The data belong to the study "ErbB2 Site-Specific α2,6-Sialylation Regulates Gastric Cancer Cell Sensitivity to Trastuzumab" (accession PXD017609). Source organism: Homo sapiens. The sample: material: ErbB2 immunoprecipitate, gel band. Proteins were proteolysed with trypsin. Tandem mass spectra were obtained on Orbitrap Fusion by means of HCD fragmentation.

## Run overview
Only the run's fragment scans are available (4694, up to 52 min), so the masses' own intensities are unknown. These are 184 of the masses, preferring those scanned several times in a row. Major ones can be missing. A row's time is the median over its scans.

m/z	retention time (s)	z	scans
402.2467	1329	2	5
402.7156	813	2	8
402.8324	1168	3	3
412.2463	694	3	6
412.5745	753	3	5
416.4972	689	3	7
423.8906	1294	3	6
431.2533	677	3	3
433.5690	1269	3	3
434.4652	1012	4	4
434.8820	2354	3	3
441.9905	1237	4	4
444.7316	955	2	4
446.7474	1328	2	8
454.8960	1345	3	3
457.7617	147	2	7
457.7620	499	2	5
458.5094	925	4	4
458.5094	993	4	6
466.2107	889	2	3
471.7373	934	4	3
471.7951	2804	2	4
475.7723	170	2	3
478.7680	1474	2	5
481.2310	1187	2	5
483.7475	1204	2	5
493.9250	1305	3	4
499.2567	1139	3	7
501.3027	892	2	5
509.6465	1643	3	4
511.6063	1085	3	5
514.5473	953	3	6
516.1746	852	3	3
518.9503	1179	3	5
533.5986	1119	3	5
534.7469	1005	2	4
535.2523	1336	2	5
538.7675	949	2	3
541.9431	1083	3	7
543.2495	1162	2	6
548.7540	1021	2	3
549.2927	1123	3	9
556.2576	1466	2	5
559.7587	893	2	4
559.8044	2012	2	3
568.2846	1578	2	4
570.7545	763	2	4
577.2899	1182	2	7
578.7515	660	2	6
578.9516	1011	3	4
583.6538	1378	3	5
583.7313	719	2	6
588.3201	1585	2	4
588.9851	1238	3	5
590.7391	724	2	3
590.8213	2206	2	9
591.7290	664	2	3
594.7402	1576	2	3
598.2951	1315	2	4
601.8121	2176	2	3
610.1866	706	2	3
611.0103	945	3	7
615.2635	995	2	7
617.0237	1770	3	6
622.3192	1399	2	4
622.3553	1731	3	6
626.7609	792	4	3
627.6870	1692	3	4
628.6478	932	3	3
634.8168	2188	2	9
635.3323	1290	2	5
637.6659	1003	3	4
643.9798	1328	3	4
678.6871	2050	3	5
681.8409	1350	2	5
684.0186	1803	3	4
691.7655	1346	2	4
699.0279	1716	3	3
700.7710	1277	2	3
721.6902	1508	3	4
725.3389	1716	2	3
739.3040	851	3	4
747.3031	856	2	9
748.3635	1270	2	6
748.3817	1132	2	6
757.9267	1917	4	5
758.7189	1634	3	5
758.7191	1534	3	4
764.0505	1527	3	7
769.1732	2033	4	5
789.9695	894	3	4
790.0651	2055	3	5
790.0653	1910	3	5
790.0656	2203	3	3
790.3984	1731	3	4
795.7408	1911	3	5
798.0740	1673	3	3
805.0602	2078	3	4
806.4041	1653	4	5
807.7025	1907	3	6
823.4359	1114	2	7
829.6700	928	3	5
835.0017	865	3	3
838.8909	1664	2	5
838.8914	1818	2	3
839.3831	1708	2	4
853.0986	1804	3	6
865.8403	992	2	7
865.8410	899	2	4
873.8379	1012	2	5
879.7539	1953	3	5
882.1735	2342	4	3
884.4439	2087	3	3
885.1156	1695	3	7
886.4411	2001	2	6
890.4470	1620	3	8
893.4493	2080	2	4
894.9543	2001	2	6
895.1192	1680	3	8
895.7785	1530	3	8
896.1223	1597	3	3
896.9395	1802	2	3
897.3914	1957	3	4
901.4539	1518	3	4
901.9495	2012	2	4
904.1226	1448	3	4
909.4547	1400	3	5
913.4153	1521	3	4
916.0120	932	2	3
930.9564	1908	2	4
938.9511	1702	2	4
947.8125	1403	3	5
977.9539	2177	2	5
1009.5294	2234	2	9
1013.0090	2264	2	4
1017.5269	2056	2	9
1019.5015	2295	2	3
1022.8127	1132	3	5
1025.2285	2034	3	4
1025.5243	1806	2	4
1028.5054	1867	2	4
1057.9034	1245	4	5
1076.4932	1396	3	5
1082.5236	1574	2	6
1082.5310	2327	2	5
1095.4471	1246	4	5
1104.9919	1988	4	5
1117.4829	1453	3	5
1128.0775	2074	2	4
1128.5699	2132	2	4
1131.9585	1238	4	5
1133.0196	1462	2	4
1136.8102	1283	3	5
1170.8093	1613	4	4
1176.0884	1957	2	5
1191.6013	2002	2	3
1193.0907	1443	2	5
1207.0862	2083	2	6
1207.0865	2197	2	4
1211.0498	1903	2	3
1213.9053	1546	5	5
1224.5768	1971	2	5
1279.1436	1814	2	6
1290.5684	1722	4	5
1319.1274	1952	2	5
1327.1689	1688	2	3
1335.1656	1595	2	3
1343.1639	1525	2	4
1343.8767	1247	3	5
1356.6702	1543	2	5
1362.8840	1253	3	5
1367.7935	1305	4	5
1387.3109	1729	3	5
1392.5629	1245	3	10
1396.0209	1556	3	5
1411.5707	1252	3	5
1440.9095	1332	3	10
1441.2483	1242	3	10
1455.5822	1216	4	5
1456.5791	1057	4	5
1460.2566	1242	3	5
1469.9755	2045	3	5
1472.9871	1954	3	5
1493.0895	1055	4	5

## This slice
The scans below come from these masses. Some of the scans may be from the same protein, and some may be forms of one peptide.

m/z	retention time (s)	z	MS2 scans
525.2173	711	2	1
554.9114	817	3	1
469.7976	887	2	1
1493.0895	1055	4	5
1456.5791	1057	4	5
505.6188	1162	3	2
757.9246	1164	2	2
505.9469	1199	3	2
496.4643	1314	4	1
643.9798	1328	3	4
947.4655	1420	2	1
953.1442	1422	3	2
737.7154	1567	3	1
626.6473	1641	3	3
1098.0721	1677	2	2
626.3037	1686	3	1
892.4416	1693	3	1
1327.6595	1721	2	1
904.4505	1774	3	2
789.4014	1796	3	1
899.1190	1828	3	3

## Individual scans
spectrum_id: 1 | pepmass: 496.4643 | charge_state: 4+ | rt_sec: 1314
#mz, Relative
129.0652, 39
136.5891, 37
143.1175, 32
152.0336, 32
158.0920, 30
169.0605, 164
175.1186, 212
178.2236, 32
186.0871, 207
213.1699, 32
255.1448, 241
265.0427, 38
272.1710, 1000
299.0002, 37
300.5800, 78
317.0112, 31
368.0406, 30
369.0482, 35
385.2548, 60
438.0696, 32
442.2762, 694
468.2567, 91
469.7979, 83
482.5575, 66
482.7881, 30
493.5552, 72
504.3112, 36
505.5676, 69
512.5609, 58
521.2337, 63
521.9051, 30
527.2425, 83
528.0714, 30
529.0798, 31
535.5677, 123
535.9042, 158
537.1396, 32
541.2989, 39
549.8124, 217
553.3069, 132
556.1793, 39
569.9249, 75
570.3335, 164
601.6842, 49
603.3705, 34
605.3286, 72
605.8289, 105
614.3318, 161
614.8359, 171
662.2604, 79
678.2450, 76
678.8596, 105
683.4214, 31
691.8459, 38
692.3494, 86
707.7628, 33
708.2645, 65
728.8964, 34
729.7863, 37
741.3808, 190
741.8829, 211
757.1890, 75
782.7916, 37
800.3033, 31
Peak assignments: 175.12 -> y1, 272.17 -> y2, 136.59 -> y2²⁺, 385.25 -> y3, 442.28 -> y4, 570.33 -> y5, 683.42 -> y6, 469.80 -> y8²⁺, 549.81 -> y9²⁺, 614.33 -> y10²⁺, 678.86 -> y11²⁺, 186.09 -> b2, 368.04 -> b3, 528.07 -> b4, 255.14 -> y2-NH3, 553.31 -> y5-NH3, 541.30 -> y9-NH3²⁺, 605.33 -> y10-H2O²⁺, 169.06 -> b2-NH3, 158.09 -> a2, 605.83 -> y10-H2O²⁺ isotope, 614.84 -> y10²⁺ isotope
Top hit: GQEC[+57.0215]VEEC[+57.0215]RVLQGLPR, carrying an iron(III) ion in place of three protons (+52.911 Da) at an undetermined site (high)
From: Receptor tyrosine-protein kinase erbB-2 (ERBB2, P04626)

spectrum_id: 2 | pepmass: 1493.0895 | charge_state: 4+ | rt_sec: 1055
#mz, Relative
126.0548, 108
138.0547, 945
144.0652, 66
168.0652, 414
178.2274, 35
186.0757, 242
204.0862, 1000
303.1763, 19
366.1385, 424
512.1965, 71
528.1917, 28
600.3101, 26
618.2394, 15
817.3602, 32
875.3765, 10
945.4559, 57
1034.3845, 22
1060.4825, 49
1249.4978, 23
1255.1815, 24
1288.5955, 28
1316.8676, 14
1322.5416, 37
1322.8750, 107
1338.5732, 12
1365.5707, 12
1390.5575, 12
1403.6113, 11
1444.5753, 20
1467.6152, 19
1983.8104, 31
Peak assignments: no ion series assigned
Top hit: not identified

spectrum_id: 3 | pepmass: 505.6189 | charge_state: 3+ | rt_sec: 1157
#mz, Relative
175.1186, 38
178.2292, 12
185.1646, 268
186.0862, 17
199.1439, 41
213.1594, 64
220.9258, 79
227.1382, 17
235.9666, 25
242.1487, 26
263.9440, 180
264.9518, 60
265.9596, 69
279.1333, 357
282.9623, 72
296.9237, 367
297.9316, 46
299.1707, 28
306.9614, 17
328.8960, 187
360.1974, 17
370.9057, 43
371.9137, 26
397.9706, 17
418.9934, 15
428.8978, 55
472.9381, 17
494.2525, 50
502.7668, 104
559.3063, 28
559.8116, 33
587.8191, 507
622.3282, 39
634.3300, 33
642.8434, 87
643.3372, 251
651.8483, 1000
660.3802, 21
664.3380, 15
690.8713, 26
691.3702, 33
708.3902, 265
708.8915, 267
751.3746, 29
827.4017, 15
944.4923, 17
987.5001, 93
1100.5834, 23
Peak assignments: 175.12 -> y1, 360.20 -> y3, 622.33 -> y5, 751.37 -> y6, 502.77 -> y8²⁺, 559.31 -> y9²⁺, 587.82 -> y10²⁺, 651.85 -> y11²⁺, 708.39 -> y12²⁺, 213.16 -> b2, 987.50 -> y8-NH3, 494.25 -> y8-NH3²⁺, 1100.58 -> y9-NH3, 642.84 -> y11-H2O²⁺, 643.34 -> y11-NH3²⁺, 185.16 -> a2, 186.09 -> QG internal, 242.15 -> LQ internal, 299.17 -> LQG internal, 559.81 -> y9²⁺ isotope, 708.89 -> y12²⁺ isotope
Top hit: VLQGLPREYVNAR (very high)
From: Receptor tyrosine-protein kinase erbB-2 (ERBB2, P04626)

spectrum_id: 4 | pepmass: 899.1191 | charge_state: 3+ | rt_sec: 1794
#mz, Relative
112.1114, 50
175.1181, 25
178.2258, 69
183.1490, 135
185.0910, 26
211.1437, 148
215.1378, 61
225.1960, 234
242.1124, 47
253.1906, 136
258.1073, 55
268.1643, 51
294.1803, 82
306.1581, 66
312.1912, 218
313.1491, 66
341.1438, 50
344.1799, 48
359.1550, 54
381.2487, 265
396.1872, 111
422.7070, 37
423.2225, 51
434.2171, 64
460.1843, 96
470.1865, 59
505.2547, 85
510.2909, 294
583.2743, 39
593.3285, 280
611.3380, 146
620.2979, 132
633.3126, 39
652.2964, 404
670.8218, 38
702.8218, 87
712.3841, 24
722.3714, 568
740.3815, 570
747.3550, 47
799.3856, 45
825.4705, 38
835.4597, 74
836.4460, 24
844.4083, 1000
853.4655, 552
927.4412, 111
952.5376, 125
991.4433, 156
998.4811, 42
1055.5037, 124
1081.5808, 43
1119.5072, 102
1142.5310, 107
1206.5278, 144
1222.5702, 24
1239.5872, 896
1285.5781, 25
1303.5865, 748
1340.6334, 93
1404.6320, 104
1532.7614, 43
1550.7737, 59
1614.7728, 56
Peak assignments: 175.12 -> y1, 306.16 -> y2, 434.22 -> y3, 505.25 -> y4, 633.31 -> y5, 747.36 -> y6, 844.41 -> y7, 422.71 -> y7²⁺, 991.44 -> y8, 1119.51 -> y10, 1206.53 -> y11, 1303.59 -> y12, 652.30 -> y12²⁺, 1404.63 -> y13, 702.82 -> y13²⁺, 1614.77 -> y15, 253.19 -> b2, 381.25 -> b3, 510.29 -> b4, 611.34 -> b5, 740.38 -> b6, 853.47 -> b7, 952.54 -> b8, 1081.58 -> b9, 927.44 -> y8-CH4SO, 998.48 -> y9-CH4SO, 1055.50 -> y10-CH4SO, 1142.53 -> y11-CH4SO, 1239.59 -> y12-CH4SO, 1285.58 -> y12-H2O, 620.30 -> y12-CH4SO²⁺, 1340.63 -> y13-CH4SO, 670.82 -> y13-CH4SO²⁺, 1550.77 -> y15-CH4SO, 593.33 -> b5-H2O, 722.37 -> b6-H2O, 835.46 -> b7-H2O, 836.45 -> b7-NH3, 112.11 -> a1, 225.20 -> a2, 712.38 -> a6, 825.47 -> a7, 183.15 -> PL-CO internal, 185.09 -> PS internal, 211.14 -> PL internal, 215.14 -> LT internal, 242.11 -> PSG internal, 258.11 -> QE internal, 294.18 -> PLT-H2O internal, 312.19 -> PLT internal, 313.15 -> PSGA internal, 341.14 -> QET-H2O internal, 344.18 -> TEL internal, 359.16 -> QET internal, 460.18 -> PSGAM[+15.9949] internal
Top hit: [+26.0157]-LLQETELVEPLTPSGAM[+15.9949]PNQAQMR (high)
From: Receptor tyrosine-protein kinase erbB-2 (ERBB2, P04626)

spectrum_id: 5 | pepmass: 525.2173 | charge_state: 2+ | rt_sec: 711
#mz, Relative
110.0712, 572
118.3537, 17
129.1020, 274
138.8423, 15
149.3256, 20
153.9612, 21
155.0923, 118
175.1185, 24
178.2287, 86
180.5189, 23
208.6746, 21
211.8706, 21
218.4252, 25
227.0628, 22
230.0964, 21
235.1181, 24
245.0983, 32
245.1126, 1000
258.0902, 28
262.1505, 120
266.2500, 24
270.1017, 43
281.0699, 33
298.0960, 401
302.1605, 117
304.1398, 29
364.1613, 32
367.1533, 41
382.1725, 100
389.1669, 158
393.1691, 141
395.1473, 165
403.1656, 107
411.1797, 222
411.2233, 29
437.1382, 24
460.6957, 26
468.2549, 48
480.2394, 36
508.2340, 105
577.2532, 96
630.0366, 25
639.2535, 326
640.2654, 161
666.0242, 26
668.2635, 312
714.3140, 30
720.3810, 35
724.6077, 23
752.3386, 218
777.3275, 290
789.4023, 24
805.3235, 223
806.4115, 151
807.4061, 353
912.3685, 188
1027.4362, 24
Peak assignments: 245.11 -> y2, 382.17 -> y3, 639.25 -> y5, 752.34 -> y6, 912.37 -> y7, 298.10 -> b2, 411.18 -> b3, 508.23 -> b4, 668.26 -> b5, 805.32 -> b6, 403.17 -> b6²⁺, 364.16 -> y3-H2O, 393.17 -> b3-H2O, 270.10 -> a2, 480.24 -> a4, 640.27 -> a5, 777.33 -> a6, 230.10 -> PC[+57.0215]-CO internal, 235.12 -> HP internal, 258.09 -> PC[+57.0215] internal, 395.15 -> PC[+57.0215]H internal, 110.07 -> imm(H)
Top hit: HC[+57.0215]LPC[+57.0215]HPE (very high)
From: Receptor tyrosine-protein kinase erbB-2 (ERBB2, P04626)

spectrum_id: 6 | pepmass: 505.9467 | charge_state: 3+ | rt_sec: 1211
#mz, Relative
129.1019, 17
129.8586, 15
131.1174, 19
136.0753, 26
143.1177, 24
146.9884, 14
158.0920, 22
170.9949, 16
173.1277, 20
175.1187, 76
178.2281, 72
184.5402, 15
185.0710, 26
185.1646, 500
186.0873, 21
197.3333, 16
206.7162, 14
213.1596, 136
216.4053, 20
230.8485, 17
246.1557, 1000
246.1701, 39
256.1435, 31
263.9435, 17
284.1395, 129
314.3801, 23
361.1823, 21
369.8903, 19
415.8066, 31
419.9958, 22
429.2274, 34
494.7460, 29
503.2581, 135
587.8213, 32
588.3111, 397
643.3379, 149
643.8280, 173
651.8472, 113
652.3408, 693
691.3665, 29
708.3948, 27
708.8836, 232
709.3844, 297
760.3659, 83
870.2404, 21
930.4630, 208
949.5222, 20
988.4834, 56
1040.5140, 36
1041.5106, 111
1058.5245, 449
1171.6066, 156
Relative to scan 3, this peptide measures about 0.98 Da heavier. The peaks in common include scan 3's b2 and y1. Moved by the same mass, divided by the ion's charge: scan 3's y3 to 361.18, y8²⁺ to 503.26, y10²⁺ to 588.31, y11²⁺ to 652.34, y12²⁺ to 708.88.
Peak assignments: 175.12 -> y1, 246.16 -> y2, 361.18 -> y3, 503.26 -> y8²⁺, 588.31 -> y10²⁺, 652.34 -> y11²⁺, 708.88 -> y12²⁺, 213.16 -> b2, 158.09 -> y1-NH3, 988.48 -> y8-NH3, 494.75 -> y8-NH3²⁺, 643.34 -> y11-H2O²⁺, 643.83 -> y11-NH3²⁺, 185.16 -> a2, 186.09 -> QG internal, 760.37 -> PREYVN[+0.9840] internal, 136.08 -> imm(Y), 709.38 -> y12²⁺ isotope
Top hit: VLQGLPREYVN[+0.9840]AR (very high)
From: Receptor tyrosine-protein kinase erbB-2 (ERBB2, P04626)

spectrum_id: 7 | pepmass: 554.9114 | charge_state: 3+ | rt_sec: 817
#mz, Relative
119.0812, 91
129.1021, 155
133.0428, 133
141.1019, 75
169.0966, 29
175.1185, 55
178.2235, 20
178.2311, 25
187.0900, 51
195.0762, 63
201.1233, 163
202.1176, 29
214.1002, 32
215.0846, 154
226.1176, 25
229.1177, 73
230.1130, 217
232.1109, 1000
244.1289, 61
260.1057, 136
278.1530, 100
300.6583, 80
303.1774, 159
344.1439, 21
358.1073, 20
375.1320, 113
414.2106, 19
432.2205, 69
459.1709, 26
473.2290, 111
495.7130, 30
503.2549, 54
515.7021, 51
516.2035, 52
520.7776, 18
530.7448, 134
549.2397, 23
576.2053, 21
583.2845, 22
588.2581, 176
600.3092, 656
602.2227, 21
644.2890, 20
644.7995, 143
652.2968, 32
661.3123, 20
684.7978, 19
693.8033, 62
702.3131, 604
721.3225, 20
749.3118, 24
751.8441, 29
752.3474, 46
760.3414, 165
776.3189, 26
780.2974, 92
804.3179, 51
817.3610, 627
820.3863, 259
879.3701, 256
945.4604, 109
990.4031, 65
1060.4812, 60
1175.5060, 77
Peak assignments: 175.12 -> y1, 303.18 -> y2, 432.22 -> y3, 503.25 -> y4, 600.31 -> y5, 300.66 -> y5²⁺, 760.34 -> y6, 817.36 -> y7, 945.46 -> y8, 473.23 -> y8²⁺, 1060.48 -> y9, 530.74 -> y9²⁺, 1175.51 -> y10, 588.26 -> y10²⁺, 644.80 -> y11²⁺, 702.31 -> y12²⁺, 751.84 -> y13²⁺, 260.11 -> b2, 375.13 -> b3, 414.21 -> y3-H2O, 583.28 -> y5-NH3, 693.80 -> y12-NH3²⁺, 133.04 -> a1, 232.11 -> a2, 549.24 -> precursor-NH3³⁺, 141.10 -> PA-CO internal, 169.10 -> PA internal, 201.12 -> DL-CO internal, 229.12 -> DL internal, 244.13 -> DK internal, 344.14 -> DLD internal, 459.17 -> DLDD internal, 752.35 -> y13²⁺ isotope
Top hit: C[+57.0215]VDLDDKGC[+57.0215]PAEQR (very high)
From: Receptor tyrosine-protein kinase erbB-2 (ERBB2, P04626)

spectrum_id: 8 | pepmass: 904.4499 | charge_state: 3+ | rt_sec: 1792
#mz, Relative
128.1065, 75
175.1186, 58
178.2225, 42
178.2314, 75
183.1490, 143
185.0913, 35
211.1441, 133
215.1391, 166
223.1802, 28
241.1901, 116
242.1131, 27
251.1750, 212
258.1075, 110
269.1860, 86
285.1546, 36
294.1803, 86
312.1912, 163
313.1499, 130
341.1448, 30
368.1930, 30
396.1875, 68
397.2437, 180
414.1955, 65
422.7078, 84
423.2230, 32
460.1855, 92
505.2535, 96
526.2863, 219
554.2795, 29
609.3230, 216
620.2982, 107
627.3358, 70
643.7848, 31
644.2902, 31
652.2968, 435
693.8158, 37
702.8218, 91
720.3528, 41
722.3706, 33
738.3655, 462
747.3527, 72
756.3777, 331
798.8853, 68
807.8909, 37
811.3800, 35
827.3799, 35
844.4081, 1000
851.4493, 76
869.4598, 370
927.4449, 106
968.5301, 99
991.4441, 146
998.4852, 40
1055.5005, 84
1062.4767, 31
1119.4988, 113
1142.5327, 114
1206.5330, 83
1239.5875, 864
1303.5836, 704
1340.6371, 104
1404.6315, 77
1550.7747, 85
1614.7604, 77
Against scan 4, this peptide measures about 15.99 Da heavier. Recurring here: that scan's y8, y10, y11, y12, y12²⁺, y13, y13²⁺ and y15. Shifted by that mass: scan 4's b2 to 269.19, b3 to 397.24, b4 to 526.29, b5 to 627.34, b6 to 756.38.
Peak assignments: 175.12 -> y1, 505.25 -> y4, 747.35 -> y6, 844.41 -> y7, 422.71 -> y7²⁺, 991.44 -> y8, 1062.48 -> y9, 1119.50 -> y10, 1206.53 -> y11, 1303.58 -> y12, 652.30 -> y12²⁺, 1404.63 -> y13, 702.82 -> y13²⁺, 1614.76 -> y15, 807.89 -> y15²⁺, 269.19 -> b2, 397.24 -> b3, 526.29 -> b4, 627.34 -> b5, 756.38 -> b6, 869.46 -> b7, 968.53 -> b8, 827.38 -> y7-NH3, 414.20 -> y7-NH3²⁺, 927.44 -> y8-CH4SO, 998.49 -> y9-CH4SO, 1055.50 -> y10-CH4SO, 1142.53 -> y11-CH4SO, 1239.59 -> y12-CH4SO, 620.30 -> y12-CH4SO²⁺, 643.78 -> y12-NH3²⁺, 1340.64 -> y13-CH4SO, 693.82 -> y13-H2O²⁺, 1550.77 -> y15-CH4SO, 798.89 -> y15-H2O²⁺, 251.18 -> b2-H2O, 609.32 -> b5-H2O, 738.37 -> b6-H2O, 851.45 -> b7-H2O, 128.11 -> a1, 241.19 -> a2, 183.15 -> PL-CO internal, 185.09 -> PS internal, 211.14 -> PL internal, 215.14 -> LT internal, 242.11 -> PSG internal, 258.11 -> QE internal, 294.18 -> PLT-H2O internal, 312.19 -> PLT internal, 313.15 -> PSGA internal, 460.19 -> PSGAM[+15.9949] internal, 644.29 -> y12-NH3²⁺ isotope
Top hit: [+42.0106]-LLQETELVEPLTPSGAM[+15.9949]PNQAQMR (high)
From: Receptor tyrosine-protein kinase erbB-2 (ERBB2, P04626)

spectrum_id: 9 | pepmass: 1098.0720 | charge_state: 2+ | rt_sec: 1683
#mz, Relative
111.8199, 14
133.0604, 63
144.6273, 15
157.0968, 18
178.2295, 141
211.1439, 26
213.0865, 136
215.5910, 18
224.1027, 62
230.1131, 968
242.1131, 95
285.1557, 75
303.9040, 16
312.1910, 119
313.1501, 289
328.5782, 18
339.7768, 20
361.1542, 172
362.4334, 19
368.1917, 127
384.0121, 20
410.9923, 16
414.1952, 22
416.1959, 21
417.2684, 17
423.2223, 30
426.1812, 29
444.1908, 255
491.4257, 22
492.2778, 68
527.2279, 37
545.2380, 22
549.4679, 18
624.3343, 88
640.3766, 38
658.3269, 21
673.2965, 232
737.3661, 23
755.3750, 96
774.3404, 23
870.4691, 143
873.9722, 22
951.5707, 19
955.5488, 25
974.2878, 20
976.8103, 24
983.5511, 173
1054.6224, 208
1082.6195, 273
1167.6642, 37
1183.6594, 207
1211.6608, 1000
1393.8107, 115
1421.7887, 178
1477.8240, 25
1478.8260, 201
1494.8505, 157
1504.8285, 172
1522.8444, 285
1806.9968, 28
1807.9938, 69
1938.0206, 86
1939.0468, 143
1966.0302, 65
Peak assignments: 133.06 -> y1, 230.11 -> y2, 361.15 -> y3, 673.30 -> y7, 774.34 -> y8, 640.38 -> b5, 870.47 -> b7, 983.55 -> b8, 1082.62 -> b9, 1211.66 -> b10, 1421.79 -> b12, 1522.84 -> b13, 1966.03 -> b18, 213.09 -> y2-NH3, 1504.83 -> b13-H2O, 873.97 -> b16-NH3²⁺, 955.55 -> a8, 1054.62 -> a9, 1183.66 -> a10, 1393.81 -> a12, 1494.85 -> a13, 1938.02 -> a18, 211.14 -> PL internal, 224.10 -> PSG-H2O internal, 242.11 -> PSG internal, 312.19 -> PLT internal, 313.15 -> PSGA internal, 444.19 -> PSGAM internal
Top hit: RLLQETELVEPLTPSGAMPN (very high)
From: Receptor tyrosine-protein kinase erbB-2 (ERBB2, P04626)

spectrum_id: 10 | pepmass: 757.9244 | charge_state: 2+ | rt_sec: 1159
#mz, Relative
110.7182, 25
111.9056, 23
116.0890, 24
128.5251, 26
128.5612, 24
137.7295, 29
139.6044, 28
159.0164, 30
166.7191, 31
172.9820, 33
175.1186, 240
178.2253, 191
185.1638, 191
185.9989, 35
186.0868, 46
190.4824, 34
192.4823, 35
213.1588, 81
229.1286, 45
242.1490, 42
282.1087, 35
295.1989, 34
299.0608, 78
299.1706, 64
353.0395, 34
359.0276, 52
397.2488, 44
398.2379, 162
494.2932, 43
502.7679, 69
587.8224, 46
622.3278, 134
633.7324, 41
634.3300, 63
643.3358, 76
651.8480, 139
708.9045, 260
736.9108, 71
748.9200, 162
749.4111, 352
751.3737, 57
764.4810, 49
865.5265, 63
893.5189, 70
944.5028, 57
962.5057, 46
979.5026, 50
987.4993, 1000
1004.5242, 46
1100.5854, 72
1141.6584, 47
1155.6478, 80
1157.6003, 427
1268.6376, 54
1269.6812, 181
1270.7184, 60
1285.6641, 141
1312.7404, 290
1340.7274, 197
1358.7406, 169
Same neutral mass as scan 3, at another charge and at about the same time. The peaks in common include scan 3's b2, y1, y5, y6, y8²⁺, y10²⁺ and y11²⁺.
Peak assignments: 175.12 -> y1, 622.33 -> y5, 751.37 -> y6, 1004.52 -> y8, 502.77 -> y8²⁺, 587.82 -> y10²⁺, 651.85 -> y11²⁺, 213.16 -> b2, 398.24 -> b4, 764.48 -> b7, 893.52 -> b8, 1155.65 -> b10, 1269.68 -> b11, 1340.73 -> b12, 229.13 -> y2-NH3, 987.50 -> y8-NH3, 1100.59 -> y9-NH3, 1157.60 -> y10-NH3, 1285.66 -> y11-NH3, 643.34 -> y11-NH3²⁺, 494.29 -> b5-NH3, 185.16 -> a2, 865.53 -> a8, 1312.74 -> a12, 748.92 -> precursor-H2O²⁺, 749.41 -> precursor-NH3²⁺, 186.09 -> QG internal, 242.15 -> LQ internal, 299.17 -> LQG internal
Top hit: VLQGLPREYVNAR (very high)
From: Receptor tyrosine-protein kinase erbB-2 (ERBB2, P04626)

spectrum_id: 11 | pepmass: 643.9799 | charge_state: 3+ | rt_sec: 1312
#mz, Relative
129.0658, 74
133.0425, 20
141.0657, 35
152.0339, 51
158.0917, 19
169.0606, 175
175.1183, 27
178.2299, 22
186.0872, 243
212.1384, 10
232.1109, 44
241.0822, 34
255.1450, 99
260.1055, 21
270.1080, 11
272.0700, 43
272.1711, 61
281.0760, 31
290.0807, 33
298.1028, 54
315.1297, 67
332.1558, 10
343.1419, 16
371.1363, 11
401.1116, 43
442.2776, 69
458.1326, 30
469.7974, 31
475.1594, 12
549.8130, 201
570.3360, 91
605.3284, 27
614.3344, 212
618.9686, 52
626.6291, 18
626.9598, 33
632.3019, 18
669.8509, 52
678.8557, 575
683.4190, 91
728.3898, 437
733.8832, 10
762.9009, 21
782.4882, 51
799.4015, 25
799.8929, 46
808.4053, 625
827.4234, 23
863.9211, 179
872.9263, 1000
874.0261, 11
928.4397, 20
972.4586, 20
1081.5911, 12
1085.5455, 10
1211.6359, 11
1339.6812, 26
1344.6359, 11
Relative to scan 1, this peptide measures about 52.91 Da lighter. The peaks in common include scan 1's y2, y4, y5, y6, y8²⁺, y9²⁺, y10²⁺ and y11²⁺. Shifted by that mass: that scan's b3 to 315.13, b4 to 475.16.
Peak assignments: 175.12 -> y1, 272.17 -> y2, 442.28 -> y4, 570.34 -> y5, 683.42 -> y6, 782.49 -> y7, 469.80 -> y8²⁺, 549.81 -> y9²⁺, 614.33 -> y10²⁺, 678.86 -> y11²⁺, 728.39 -> y12²⁺, 808.41 -> y13²⁺, 872.93 -> y14²⁺, 186.09 -> b2, 315.13 -> b3, 475.16 -> b4, 255.15 -> y2-NH3, 1081.59 -> y9-NH3, 605.33 -> y10-H2O²⁺, 1339.68 -> y11-NH3, 669.85 -> y11-H2O²⁺, 799.40 -> y13-H2O²⁺, 799.89 -> y13-NH3²⁺, 863.92 -> y14-H2O²⁺, 928.44 -> y15-NH3²⁺, 169.06 -> b2-NH3, 298.10 -> b3-NH3, 458.13 -> b4-NH3, 158.09 -> a2, 232.11 -> C[+57.0215]V-CO internal, 260.11 -> C[+57.0215]V internal, 272.07 -> EC[+57.0215]-H2O internal, 290.08 -> EC[+57.0215] internal, 133.04 -> imm(C(cam))
Top hit: GQEC[+57.0215]VEEC[+57.0215]RVLQGLPR (very high)
From: Receptor tyrosine-protein kinase erbB-2 (ERBB2, P04626)

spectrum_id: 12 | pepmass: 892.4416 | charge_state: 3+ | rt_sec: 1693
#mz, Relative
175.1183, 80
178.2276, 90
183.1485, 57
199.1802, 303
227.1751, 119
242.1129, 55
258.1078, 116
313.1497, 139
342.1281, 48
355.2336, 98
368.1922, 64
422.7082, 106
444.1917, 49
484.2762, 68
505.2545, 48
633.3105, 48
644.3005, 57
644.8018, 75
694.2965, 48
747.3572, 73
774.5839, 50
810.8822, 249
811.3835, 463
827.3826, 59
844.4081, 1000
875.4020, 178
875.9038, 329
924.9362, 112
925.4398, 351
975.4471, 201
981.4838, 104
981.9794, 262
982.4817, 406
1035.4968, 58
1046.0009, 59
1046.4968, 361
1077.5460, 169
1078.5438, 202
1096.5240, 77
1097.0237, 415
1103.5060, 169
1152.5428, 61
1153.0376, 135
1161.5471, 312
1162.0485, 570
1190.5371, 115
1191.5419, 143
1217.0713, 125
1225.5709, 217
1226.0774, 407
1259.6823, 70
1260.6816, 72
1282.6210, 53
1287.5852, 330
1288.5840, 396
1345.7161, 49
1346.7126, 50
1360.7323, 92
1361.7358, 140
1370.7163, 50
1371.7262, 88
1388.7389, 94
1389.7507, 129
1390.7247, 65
Relative to scan 4, this peptide measures about 20.03 Da lighter. The peaks in common include scan 4's y1, y4, y5, y6, y7 and y7²⁺.
Peak assignments: 175.12 -> y1, 505.25 -> y4, 633.31 -> y5, 747.36 -> y6, 844.41 -> y7, 422.71 -> y7²⁺, 975.45 -> y8, 1103.51 -> y10, 1190.54 -> y11, 1287.59 -> y12, 644.30 -> y12²⁺, 875.40 -> y16²⁺, 924.94 -> y17²⁺, 981.48 -> y18²⁺, 1046.00 -> y19²⁺, 1096.52 -> y20²⁺, 227.18 -> b2, 355.23 -> b3, 484.28 -> b4, 1077.55 -> b9, 1388.74 -> b12, 827.38 -> y7-NH3, 1152.54 -> y21-NH3²⁺, 1370.72 -> b12-H2O, 199.18 -> a2, 1360.73 -> a12, 242.11 -> PSG internal, 313.15 -> PSGA internal, 444.19 -> PSGAM internal, 644.80 -> y12²⁺ isotope, 875.90 -> y16²⁺ isotope, 1078.54 -> b9 isotope, 1153.04 -> y21-NH3²⁺ isotope, 1191.54 -> y11 isotope, 1288.58 -> y12 isotope, 1361.74 -> a12 isotope, 1389.75 -> b12 isotope
Top hit: LLQETELVEPLTPSGAMPNQAQMR + a sodium ion in place of a proton (+21.982 Da) (site open) (high)
From: Receptor tyrosine-protein kinase erbB-2 (ERBB2, P04626)

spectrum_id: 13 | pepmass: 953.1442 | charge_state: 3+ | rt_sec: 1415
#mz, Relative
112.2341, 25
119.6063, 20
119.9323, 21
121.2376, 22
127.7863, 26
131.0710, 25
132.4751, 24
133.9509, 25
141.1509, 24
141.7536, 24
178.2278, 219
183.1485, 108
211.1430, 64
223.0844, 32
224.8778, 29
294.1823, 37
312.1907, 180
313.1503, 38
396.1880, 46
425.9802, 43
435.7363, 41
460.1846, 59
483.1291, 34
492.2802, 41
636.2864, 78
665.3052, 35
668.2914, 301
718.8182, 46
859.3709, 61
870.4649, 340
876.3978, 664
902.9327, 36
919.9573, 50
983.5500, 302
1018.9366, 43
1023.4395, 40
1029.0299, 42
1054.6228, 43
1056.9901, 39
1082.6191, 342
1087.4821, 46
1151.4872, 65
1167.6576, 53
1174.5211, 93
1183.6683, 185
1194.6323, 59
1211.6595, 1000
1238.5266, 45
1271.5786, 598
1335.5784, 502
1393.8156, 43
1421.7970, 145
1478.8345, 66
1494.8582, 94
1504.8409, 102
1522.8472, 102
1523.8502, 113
Peak assignments: 665.31 -> y5, 876.40 -> y7, 1023.44 -> y8, 1151.49 -> y10, 1238.53 -> y11, 1335.58 -> y12, 668.29 -> y12²⁺, 718.82 -> y13²⁺, 870.46 -> b7, 435.74 -> b7²⁺, 983.55 -> b8, 492.28 -> b8²⁺, 1082.62 -> b9, 1211.66 -> b10, 1421.80 -> b12, 1522.85 -> b13, 859.37 -> y7-NH3, 1174.52 -> y11-CH4SO, 1271.58 -> y12-CH4SO, 1194.63 -> b10-NH3, 1504.84 -> b13-H2O, 1054.62 -> a9, 1183.67 -> a10, 1494.86 -> a13, 183.15 -> PL-CO internal, 211.14 -> PL internal, 294.18 -> PLT-H2O internal, 312.19 -> PLT internal, 313.15 -> PSGA internal, 460.18 -> PSGAM[+15.9949] internal, 1523.85 -> b13 isotope
Top hit: RLLQETELVEPLTPSGAM[+15.9949]PNQAQM[+31.9898]R (very low)
From: Receptor tyrosine-protein kinase erbB-2 (ERBB2, P04626), if the peptide is right

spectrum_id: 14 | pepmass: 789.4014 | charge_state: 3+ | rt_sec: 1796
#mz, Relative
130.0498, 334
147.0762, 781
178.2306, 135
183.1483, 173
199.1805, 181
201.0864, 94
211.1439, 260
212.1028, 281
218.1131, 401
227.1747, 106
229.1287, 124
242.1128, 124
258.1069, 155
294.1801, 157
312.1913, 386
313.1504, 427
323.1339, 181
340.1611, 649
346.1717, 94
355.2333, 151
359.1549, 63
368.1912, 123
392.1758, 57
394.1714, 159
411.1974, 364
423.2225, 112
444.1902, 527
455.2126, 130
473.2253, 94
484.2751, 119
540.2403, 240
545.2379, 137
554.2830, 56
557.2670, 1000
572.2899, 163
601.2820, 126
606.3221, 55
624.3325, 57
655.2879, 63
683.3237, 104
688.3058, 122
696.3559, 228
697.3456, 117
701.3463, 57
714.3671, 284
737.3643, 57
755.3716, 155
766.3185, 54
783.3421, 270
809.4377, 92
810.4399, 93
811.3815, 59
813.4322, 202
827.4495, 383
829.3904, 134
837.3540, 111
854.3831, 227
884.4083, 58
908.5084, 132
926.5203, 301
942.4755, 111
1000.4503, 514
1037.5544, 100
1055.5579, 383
Compared with scan 12, this peptide measures about 309.12 Da lighter. Recurring here: that scan's b2, b3 and b4.
Peak assignments: 147.08 -> y1, 218.11 -> y2, 346.17 -> y3, 557.27 -> y5, 688.31 -> y6, 1000.45 -> y10, 227.17 -> b2, 355.23 -> b3, 484.28 -> b4, 714.37 -> b6, 827.45 -> b7, 926.52 -> b8, 1055.56 -> b9, 130.05 -> y1-NH3, 201.09 -> y2-NH3, 540.24 -> y5-NH3, 696.36 -> b6-H2O, 697.35 -> b6-NH3, 809.44 -> b7-H2O, 908.51 -> b8-H2O, 1037.55 -> b9-H2O, 199.18 -> a2, 183.15 -> PL-CO internal, 211.14 -> PL internal, 212.10 -> PN internal, 242.11 -> PSG internal, 258.11 -> QE internal, 294.18 -> PLT-H2O internal, 312.19 -> PLT internal, 313.15 -> PSGA internal, 340.16 -> PNQ internal, 359.15 -> QET internal, 411.20 -> PNQA internal, 444.19 -> PSGAM internal, 473.23 -> ETEL internal, 810.44 -> b7-H2O isotope
Top hit: LLQETELVEPLTPSGAMPNQAQ (very high)
From: Receptor tyrosine-protein kinase erbB-2 (ERBB2, P04626)

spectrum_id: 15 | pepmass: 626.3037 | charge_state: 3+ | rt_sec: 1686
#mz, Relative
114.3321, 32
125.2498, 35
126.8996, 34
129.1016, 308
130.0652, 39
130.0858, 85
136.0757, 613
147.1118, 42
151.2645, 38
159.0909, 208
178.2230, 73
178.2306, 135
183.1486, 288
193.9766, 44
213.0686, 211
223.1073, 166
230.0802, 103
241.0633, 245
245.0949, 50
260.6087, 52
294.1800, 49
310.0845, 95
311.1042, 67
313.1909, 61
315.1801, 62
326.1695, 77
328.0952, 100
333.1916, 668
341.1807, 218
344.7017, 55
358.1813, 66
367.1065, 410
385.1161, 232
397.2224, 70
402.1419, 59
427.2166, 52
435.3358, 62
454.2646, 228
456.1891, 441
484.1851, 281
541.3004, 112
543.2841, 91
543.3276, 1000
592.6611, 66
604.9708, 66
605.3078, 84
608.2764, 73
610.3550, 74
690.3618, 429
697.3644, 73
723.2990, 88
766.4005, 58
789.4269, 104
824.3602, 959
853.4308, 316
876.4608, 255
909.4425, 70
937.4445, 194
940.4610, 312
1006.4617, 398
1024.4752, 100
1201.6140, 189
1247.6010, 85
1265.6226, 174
Peak assignments: 147.11 -> y1, 333.19 -> y2, 543.33 -> y4, 690.36 -> y5, 853.43 -> y6, 427.22 -> y6²⁺, 940.46 -> y7, 1265.62 -> y10, 697.36 -> y11²⁺, 241.06 -> b2, 328.10 -> b3, 385.12 -> b4, 484.19 -> b5, 824.36 -> b8, 937.44 -> b9, 1024.48 -> b10, 129.10 -> y1-H2O, 130.09 -> y1-NH3, 315.18 -> y2-H2O, 789.43 -> y6-CH4SO, 876.46 -> y7-CH4SO, 1247.60 -> y10-H2O, 766.40 -> y13-H2O²⁺, 310.08 -> b3-H2O, 367.11 -> b4-H2O, 1006.46 -> b10-H2O, 213.07 -> a2, 456.19 -> a5, 909.44 -> a9, 604.97 -> precursor-CH4SO³⁺, 245.09 -> M[+15.9949]P internal, 311.10 -> YM[+15.9949] internal, 326.17 -> PDL internal, 341.18 -> KPD internal, 358.18 -> M[+15.9949]PI internal, 397.22 -> PIW internal, 454.26 -> KPDL internal, 723.30 -> PDLSYM[+15.9949] internal, 136.08 -> imm(Y), 159.09 -> imm(W), 605.31 -> precursor-CH4SO³⁺ isotope
Top hit: C[+39.9949]PSGVKPDLSYM[+15.9949]PIWK (moderate)
From: Receptor tyrosine-protein kinase erbB-2 (ERBB2, P04626), if the peptide is right

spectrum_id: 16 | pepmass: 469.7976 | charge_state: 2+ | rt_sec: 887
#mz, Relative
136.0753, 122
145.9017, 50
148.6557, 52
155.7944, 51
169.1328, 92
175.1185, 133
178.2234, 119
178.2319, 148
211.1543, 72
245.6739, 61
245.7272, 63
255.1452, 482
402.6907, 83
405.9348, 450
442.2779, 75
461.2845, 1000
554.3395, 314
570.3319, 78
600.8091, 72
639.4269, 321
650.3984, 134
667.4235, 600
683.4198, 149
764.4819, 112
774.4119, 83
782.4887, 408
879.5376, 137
Relative to scan 11, the neutral mass is about 991.34 Da lighter. Shared peaks include that scan's y1, y4, y5, y6 and y7.
Peak assignments: 175.12 -> y1, 442.28 -> y4, 570.33 -> y5, 683.42 -> y6, 782.49 -> y7, 554.34 -> b5, 667.42 -> b6, 764.48 -> b7, 255.15 -> y2-NH3, 650.40 -> b6-NH3, 639.43 -> a6, 461.28 -> precursor-NH3²⁺
Top hit: RVLQGLPR (very high)
From: Receptor tyrosine-protein kinase erbB-2 (ERBB2, P04626)

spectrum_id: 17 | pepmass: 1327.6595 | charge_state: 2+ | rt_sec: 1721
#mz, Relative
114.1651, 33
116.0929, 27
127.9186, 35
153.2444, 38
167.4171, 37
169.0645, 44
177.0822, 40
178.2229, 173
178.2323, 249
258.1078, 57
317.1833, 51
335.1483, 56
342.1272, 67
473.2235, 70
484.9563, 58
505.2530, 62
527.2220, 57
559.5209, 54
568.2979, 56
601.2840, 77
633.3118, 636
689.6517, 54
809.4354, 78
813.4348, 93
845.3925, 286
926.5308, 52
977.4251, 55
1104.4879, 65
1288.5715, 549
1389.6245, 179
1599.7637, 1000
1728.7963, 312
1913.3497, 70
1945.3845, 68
Peak assignments: 505.25 -> y4, 633.31 -> y5, 845.39 -> y7, 1104.49 -> y10, 1288.57 -> y12, 1389.62 -> y13, 1599.76 -> y15, 1728.80 -> y16, 568.30 -> b5-NH3, 809.44 -> b7-H2O, 258.11 -> QE internal, 473.22 -> ETEL internal
Top hit: LLQETELVEPLTPSGAMPN[+0.9840]QAQMR (high); alternatively LLQETELVEPLTPSGAMPNQ[+0.9840]AQMR (very low)
The site of the modification is ambiguous.
From: Receptor tyrosine-protein kinase erbB-2 (ERBB2, P04626)

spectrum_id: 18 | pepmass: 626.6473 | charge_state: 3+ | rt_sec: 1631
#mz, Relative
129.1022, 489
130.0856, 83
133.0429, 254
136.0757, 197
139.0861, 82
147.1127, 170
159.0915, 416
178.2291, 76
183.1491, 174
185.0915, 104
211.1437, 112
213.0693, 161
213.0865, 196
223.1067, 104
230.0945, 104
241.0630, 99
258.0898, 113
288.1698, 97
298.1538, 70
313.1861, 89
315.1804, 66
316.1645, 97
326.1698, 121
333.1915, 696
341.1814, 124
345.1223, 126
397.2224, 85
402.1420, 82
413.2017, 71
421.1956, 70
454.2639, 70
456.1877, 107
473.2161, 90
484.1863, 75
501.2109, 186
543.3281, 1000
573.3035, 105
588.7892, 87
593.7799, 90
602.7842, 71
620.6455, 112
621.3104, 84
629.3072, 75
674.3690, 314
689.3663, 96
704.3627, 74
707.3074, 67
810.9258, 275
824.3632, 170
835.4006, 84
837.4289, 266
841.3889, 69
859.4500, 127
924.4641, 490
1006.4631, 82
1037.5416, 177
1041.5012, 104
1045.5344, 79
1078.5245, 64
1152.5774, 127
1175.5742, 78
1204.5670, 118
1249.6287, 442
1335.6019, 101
Peak assignments: 147.11 -> y1, 333.19 -> y2, 543.33 -> y4, 674.37 -> y5, 837.43 -> y6, 924.46 -> y7, 1037.54 -> y8, 1152.58 -> y9, 1249.63 -> y10, 689.37 -> y11²⁺, 810.93 -> y14²⁺, 859.45 -> y15²⁺, 573.30 -> y15³⁺, 258.09 -> b2, 345.12 -> b3, 402.14 -> b4, 501.21 -> b5, 629.31 -> b6, 841.39 -> b8, 421.20 -> b8²⁺, 1041.50 -> b10, 1204.57 -> b11, 602.78 -> b11²⁺, 1335.60 -> b12, 129.10 -> y1-H2O, 130.09 -> y1-NH3, 315.18 -> y2-H2O, 316.16 -> y2-NH3, 824.36 -> b8-NH3, 593.78 -> b11-H2O²⁺, 133.04 -> a1, 230.09 -> a2, 473.22 -> a5, 620.65 -> precursor-H2O³⁺, 183.15 -> PI-CO internal, 185.09 -> PS internal, 211.14 -> PI internal, 213.09 -> PD internal, 326.17 -> PDL internal, 341.18 -> KPD internal, 397.22 -> PIW internal, 413.20 -> PDLS internal, 454.26 -> KPDL internal, 707.31 -> PDLSYM internal, 136.08 -> imm(Y), 159.09 -> imm(W)
Top hit: C[+57.0215]PSGVKPDLSYMPIWK (very high)
From: Receptor tyrosine-protein kinase erbB-2 (ERBB2, P04626)

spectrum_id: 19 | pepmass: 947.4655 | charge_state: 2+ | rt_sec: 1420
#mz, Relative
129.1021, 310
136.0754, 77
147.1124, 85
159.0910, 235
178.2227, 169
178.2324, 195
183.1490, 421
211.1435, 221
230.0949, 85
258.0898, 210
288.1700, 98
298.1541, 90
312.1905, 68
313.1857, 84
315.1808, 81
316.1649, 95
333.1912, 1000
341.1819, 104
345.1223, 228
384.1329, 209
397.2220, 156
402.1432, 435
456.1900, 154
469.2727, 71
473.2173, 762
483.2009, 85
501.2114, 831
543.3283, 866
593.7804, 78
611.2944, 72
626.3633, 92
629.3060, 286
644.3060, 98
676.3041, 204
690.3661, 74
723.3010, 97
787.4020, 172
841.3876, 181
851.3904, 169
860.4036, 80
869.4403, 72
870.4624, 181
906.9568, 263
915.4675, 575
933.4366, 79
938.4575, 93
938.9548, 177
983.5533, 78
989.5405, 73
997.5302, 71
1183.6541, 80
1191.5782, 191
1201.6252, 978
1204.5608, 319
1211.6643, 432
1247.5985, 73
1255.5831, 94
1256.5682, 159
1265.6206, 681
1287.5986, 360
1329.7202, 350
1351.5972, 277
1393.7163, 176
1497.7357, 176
Relative to scan 18, the neutral mass is about 16.00 Da heavier. The peaks in common include that scan's b4, b5, b6, b8, b11, y1, y2 and y4. Shifted by that mass: that scan's b12 to 1351.60, y5 to 690.37, y10 to 1265.62.
Peak assignments: 147.11 -> y1, 333.19 -> y2, 543.33 -> y4, 690.37 -> y5, 1265.62 -> y10, 1393.72 -> y11, 258.09 -> b2, 345.12 -> b3, 402.14 -> b4, 501.21 -> b5, 629.31 -> b6, 841.39 -> b8, 1204.56 -> b11, 1351.60 -> b12, 676.30 -> b12²⁺, 129.10 -> y1-H2O, 315.18 -> y2-H2O, 316.16 -> y2-NH3, 626.36 -> y5-CH4SO, 989.54 -> y8-CH4SO, 1201.63 -> y10-CH4SO, 1247.60 -> y10-H2O, 1329.72 -> y11-CH4SO, 384.13 -> b4-H2O, 483.20 -> b5-H2O, 611.29 -> b6-H2O, 593.78 -> b11-H2O²⁺, 1287.60 -> b12-CH4SO, 1497.74 -> b14-CH4SO, 230.09 -> a2, 473.22 -> a5, 915.47 -> precursor-CH4SO²⁺, 938.46 -> precursor-H2O²⁺, 938.95 -> precursor-NH3²⁺, 183.15 -> PI-CO internal, 211.14 -> PI internal, 341.18 -> KPD internal, 397.22 -> PIW internal, 469.27 -> PSGVK internal, 723.30 -> PDLSYM[+15.9949] internal, 136.08 -> imm(Y), 159.09 -> imm(W)
Top hit: C[+57.0215]PSGVKPDLSYM[+15.9949]PIWK (very high)
From: Receptor tyrosine-protein kinase erbB-2 (ERBB2, P04626)

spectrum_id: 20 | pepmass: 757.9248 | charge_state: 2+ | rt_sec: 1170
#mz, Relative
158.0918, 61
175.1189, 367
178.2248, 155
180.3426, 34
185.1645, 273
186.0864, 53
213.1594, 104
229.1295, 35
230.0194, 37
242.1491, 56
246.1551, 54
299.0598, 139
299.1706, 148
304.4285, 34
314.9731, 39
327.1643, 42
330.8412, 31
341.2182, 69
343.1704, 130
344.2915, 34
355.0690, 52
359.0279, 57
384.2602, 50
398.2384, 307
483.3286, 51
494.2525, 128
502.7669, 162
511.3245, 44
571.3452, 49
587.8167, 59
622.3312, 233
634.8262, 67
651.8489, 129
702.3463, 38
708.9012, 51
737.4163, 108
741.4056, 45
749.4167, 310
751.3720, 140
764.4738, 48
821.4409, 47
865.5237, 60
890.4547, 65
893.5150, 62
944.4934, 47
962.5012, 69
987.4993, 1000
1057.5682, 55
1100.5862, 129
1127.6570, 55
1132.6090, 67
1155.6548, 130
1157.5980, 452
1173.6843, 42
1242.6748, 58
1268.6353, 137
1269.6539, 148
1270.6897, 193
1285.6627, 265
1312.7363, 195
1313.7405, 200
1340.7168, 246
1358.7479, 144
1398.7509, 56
The same neutral mass as scan 3, in a different charge state and at about the same time. Shared peaks include that scan's b2, y1, y5, y6, y8²⁺, y10²⁺ and y11²⁺.
Peak assignments: 175.12 -> y1, 246.16 -> y2, 622.33 -> y5, 751.37 -> y6, 502.77 -> y8²⁺, 587.82 -> y10²⁺, 651.85 -> y11²⁺, 213.16 -> b2, 341.22 -> b3, 398.24 -> b4, 511.32 -> b5, 764.47 -> b7, 893.52 -> b8, 1155.65 -> b10, 1340.72 -> b12, 158.09 -> y1-NH3, 229.13 -> y2-NH3, 343.17 -> y3-NH3, 890.45 -> y7-NH3, 987.50 -> y8-NH3, 494.25 -> y8-NH3²⁺, 1100.59 -> y9-NH3, 1157.60 -> y10-NH3, 1285.66 -> y11-NH3, 1398.75 -> y12-NH3, 185.16 -> a2, 483.33 -> a5, 865.52 -> a8, 1127.66 -> a10, 1312.74 -> a12, 749.42 -> precursor-NH3²⁺, 186.09 -> QG internal, 242.15 -> LQ internal, 299.17 -> LQG internal, 1313.74 -> a12 isotope
Top hit: VLQGLPREYVNAR (very high)
From: Receptor tyrosine-protein kinase erbB-2 (ERBB2, P04626)

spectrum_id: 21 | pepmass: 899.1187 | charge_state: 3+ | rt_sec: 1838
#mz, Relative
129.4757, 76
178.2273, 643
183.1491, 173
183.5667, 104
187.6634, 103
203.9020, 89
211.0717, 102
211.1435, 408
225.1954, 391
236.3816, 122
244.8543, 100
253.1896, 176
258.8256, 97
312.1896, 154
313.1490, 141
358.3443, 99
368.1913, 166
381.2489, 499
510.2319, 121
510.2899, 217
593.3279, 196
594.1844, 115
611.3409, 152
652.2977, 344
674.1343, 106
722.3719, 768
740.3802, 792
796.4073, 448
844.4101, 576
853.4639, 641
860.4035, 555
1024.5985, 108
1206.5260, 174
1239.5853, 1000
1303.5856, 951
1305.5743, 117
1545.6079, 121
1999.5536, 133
Peak assignments: 844.41 -> y7, 1206.53 -> y11, 1303.59 -> y12, 652.30 -> y12²⁺, 253.19 -> b2, 381.25 -> b3, 510.29 -> b4, 611.34 -> b5, 740.38 -> b6, 853.46 -> b7, 1239.59 -> y12-CH4SO, 593.33 -> b5-H2O, 722.37 -> b6-H2O, 225.20 -> a2, 183.15 -> PL-CO internal, 211.14 -> PL internal, 312.19 -> PLT internal, 313.15 -> PSGA internal
Top hit: [+26.0157]-LLQETELVEPLTPSGAM[+15.9949]PNQAQMR (very low); alternatively [+26.0157]-LLQETELVEPLTPSGAMPNQAQM[+15.9949]R (very low)
The site of the modification is ambiguous.
From: Receptor tyrosine-protein kinase erbB-2 (ERBB2, P04626), if the peptide is right

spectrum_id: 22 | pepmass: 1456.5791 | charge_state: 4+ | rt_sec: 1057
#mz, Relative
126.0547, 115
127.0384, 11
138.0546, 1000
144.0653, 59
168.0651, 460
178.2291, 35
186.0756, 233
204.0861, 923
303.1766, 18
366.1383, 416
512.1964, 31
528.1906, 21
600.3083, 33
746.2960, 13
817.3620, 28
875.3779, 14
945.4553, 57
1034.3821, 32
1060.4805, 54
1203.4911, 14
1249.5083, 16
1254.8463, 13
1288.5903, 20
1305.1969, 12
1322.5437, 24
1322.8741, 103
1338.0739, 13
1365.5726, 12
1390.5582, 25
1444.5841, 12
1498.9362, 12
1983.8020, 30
Peak assignments: 303.18 -> y2, 600.31 -> y5, 817.36 -> y7, 945.46 -> y8, 1060.48 -> y9, 1288.59 -> y11, 875.38 -> y15²⁺, 746.30 -> b7, 1034.38 -> b9, 138.05 -> oxonium HexNAc fragment, 144.07 -> oxonium HexNAc fragment, 168.07 -> oxonium HexNAc-2H2O, 186.08 -> oxonium HexNAc-H2O, 204.09 -> oxonium HexNAc, 366.14 -> oxonium HexHexNAc, 512.20 -> oxonium HexHexNAcFuc, 528.19 -> oxonium Hex2HexNAc, 1254.85 -> Y0³⁺, 1322.54 -> Y1³⁺, 1322.87 -> Y1³⁺ isotope
Top hit: FPDEEGAC[+57.0215]QPC[+57.0215]PINC[+57.0215]THSC[+57.0215]VDLDDKGC[+57.0215]PAEQR, glycosylated (about 2061 Da of glycan, composition uncertain) (high)
From: Receptor tyrosine-protein kinase erbB-2 (ERBB2, P04626)

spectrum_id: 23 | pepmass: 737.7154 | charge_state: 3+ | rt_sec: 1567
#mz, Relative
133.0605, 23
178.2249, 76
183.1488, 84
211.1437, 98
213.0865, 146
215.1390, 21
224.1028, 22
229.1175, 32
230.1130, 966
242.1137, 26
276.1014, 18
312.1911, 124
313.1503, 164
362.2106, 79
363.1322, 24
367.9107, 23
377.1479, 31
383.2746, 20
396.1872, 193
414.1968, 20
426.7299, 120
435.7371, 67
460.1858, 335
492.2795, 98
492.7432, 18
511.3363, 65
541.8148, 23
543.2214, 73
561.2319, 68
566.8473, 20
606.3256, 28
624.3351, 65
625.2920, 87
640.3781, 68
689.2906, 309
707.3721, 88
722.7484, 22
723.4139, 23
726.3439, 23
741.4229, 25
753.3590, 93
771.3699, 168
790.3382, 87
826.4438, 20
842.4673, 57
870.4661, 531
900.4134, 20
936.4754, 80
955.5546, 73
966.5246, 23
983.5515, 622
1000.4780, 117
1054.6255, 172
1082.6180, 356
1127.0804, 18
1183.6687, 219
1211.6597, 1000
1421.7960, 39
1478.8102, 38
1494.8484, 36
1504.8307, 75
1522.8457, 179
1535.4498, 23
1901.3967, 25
Relative to scan 9, the neutral mass is about 15.99 Da heavier. Recurring here: scan 9's b7, b8, b9, b10, b12, b13, y1 and y2. Moved by the same mass: scan 9's y3 to 377.15, y7 to 689.29, y8 to 790.34.
Peak assignments: 133.06 -> y1, 230.11 -> y2, 377.15 -> y3, 689.29 -> y7, 790.34 -> y8, 1000.48 -> y10, 383.27 -> b3, 511.34 -> b4, 640.38 -> b5, 741.42 -> b6, 870.47 -> b7, 435.74 -> b7²⁺, 983.55 -> b8, 492.28 -> b8²⁺, 1082.62 -> b9, 541.81 -> b9²⁺, 1211.66 -> b10, 1421.80 -> b12, 1522.85 -> b13, 213.09 -> y2-NH3, 313.15 -> y3-CH4SO, 625.29 -> y7-CH4SO, 726.34 -> y8-CH4SO, 936.48 -> y10-CH4SO, 723.41 -> b6-H2O, 362.21 -> b6-H2O²⁺, 426.73 -> b7-H2O²⁺, 966.52 -> b8-NH3, 1504.83 -> b13-H2O, 842.47 -> a7, 955.55 -> a8, 1054.63 -> a9, 1183.67 -> a10, 1494.85 -> a13, 183.15 -> PL-CO internal, 211.14 -> PL internal, 215.14 -> LT internal, 224.10 -> PSG-H2O internal, 229.12 -> VE internal, 242.11 -> PSG internal, 276.10 -> GAM[+15.9949] internal, 312.19 -> PLT internal, 363.13 -> SGAM[+15.9949] internal, 460.19 -> PSGAM[+15.9949] internal
Top hit: RLLQETELVEPLTPSGAM[+15.9949]PN (very high)
From: Receptor tyrosine-protein kinase erbB-2 (ERBB2, P04626)

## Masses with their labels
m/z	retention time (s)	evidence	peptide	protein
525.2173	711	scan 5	HC[+57.0215]LPC[+57.0215]HPE	ERBB2
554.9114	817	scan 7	C[+57.0215]VDLDDKGC[+57.0215]PAEQR	ERBB2
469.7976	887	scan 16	RVLQGLPR	ERBB2
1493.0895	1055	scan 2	not assigned	-
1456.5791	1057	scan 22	FPDEEGAC[+57.0215]QPC[+57.0215]PINC[+57.0215]THSC[+57.0215]VDLDDKGC[+57.0215]PAEQR carrying about 2061 Da of N-glycan of unsettled composition	ERBB2
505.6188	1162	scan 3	VLQGLPREYVNAR	ERBB2
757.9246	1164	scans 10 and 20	VLQGLPREYVNAR	ERBB2
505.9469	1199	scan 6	VLQGLPREYVN[+0.9840]AR	ERBB2
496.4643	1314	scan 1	GQEC[+57.0215]VEEC[+57.0215]RVLQGLPR, carrying an iron(III) ion in place of three protons (+52.911 Da) at an undetermined site	ERBB2
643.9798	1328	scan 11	GQEC[+57.0215]VEEC[+57.0215]RVLQGLPR	ERBB2
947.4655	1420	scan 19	C[+57.0215]PSGVKPDLSYM[+15.9949]PIWK	ERBB2
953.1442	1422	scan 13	RLLQETELVEPLTPSGAM[+15.9949]PNQAQM[+31.9898]R (only a guess)	ERBB2, if the peptide is right
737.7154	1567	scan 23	RLLQETELVEPLTPSGAM[+15.9949]PN	ERBB2
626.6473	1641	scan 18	C[+57.0215]PSGVKPDLSYMPIWK	ERBB2
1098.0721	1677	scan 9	RLLQETELVEPLTPSGAMPN	ERBB2
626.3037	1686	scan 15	C[+39.9949]PSGVKPDLSYM[+15.9949]PIWK (uncertain)	ERBB2, if the peptide is right
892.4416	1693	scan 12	LLQETELVEPLTPSGAMPNQAQMR with a sodium ion in place of a proton (+21.982 Da); the site is not settled	ERBB2
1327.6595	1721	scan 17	LLQETELVEPLTPSGAMPN[+0.9840]QAQMR (site uncertain)	ERBB2
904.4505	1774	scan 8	[+42.0106]-LLQETELVEPLTPSGAM[+15.9949]PNQAQMR	ERBB2
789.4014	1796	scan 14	LLQETELVEPLTPSGAMPNQAQ	ERBB2
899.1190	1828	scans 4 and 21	[+26.0157]-LLQETELVEPLTPSGAM[+15.9949]PNQAQMR	ERBB2

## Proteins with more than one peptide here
- Scans 1, 3, 4, 5, 6, 7, 8, 9, 10, 11, 12, 14, 16, 17, 18, 19, 20, 22 and 23: 10 peptides of Receptor tyrosine-protein kinase erbB-2 (ERBB2, P04626). These scans cover residues 537-566, 600-647 and 689-713 of its 1255 residues. Scans 13, 15 and 21 may belong here too.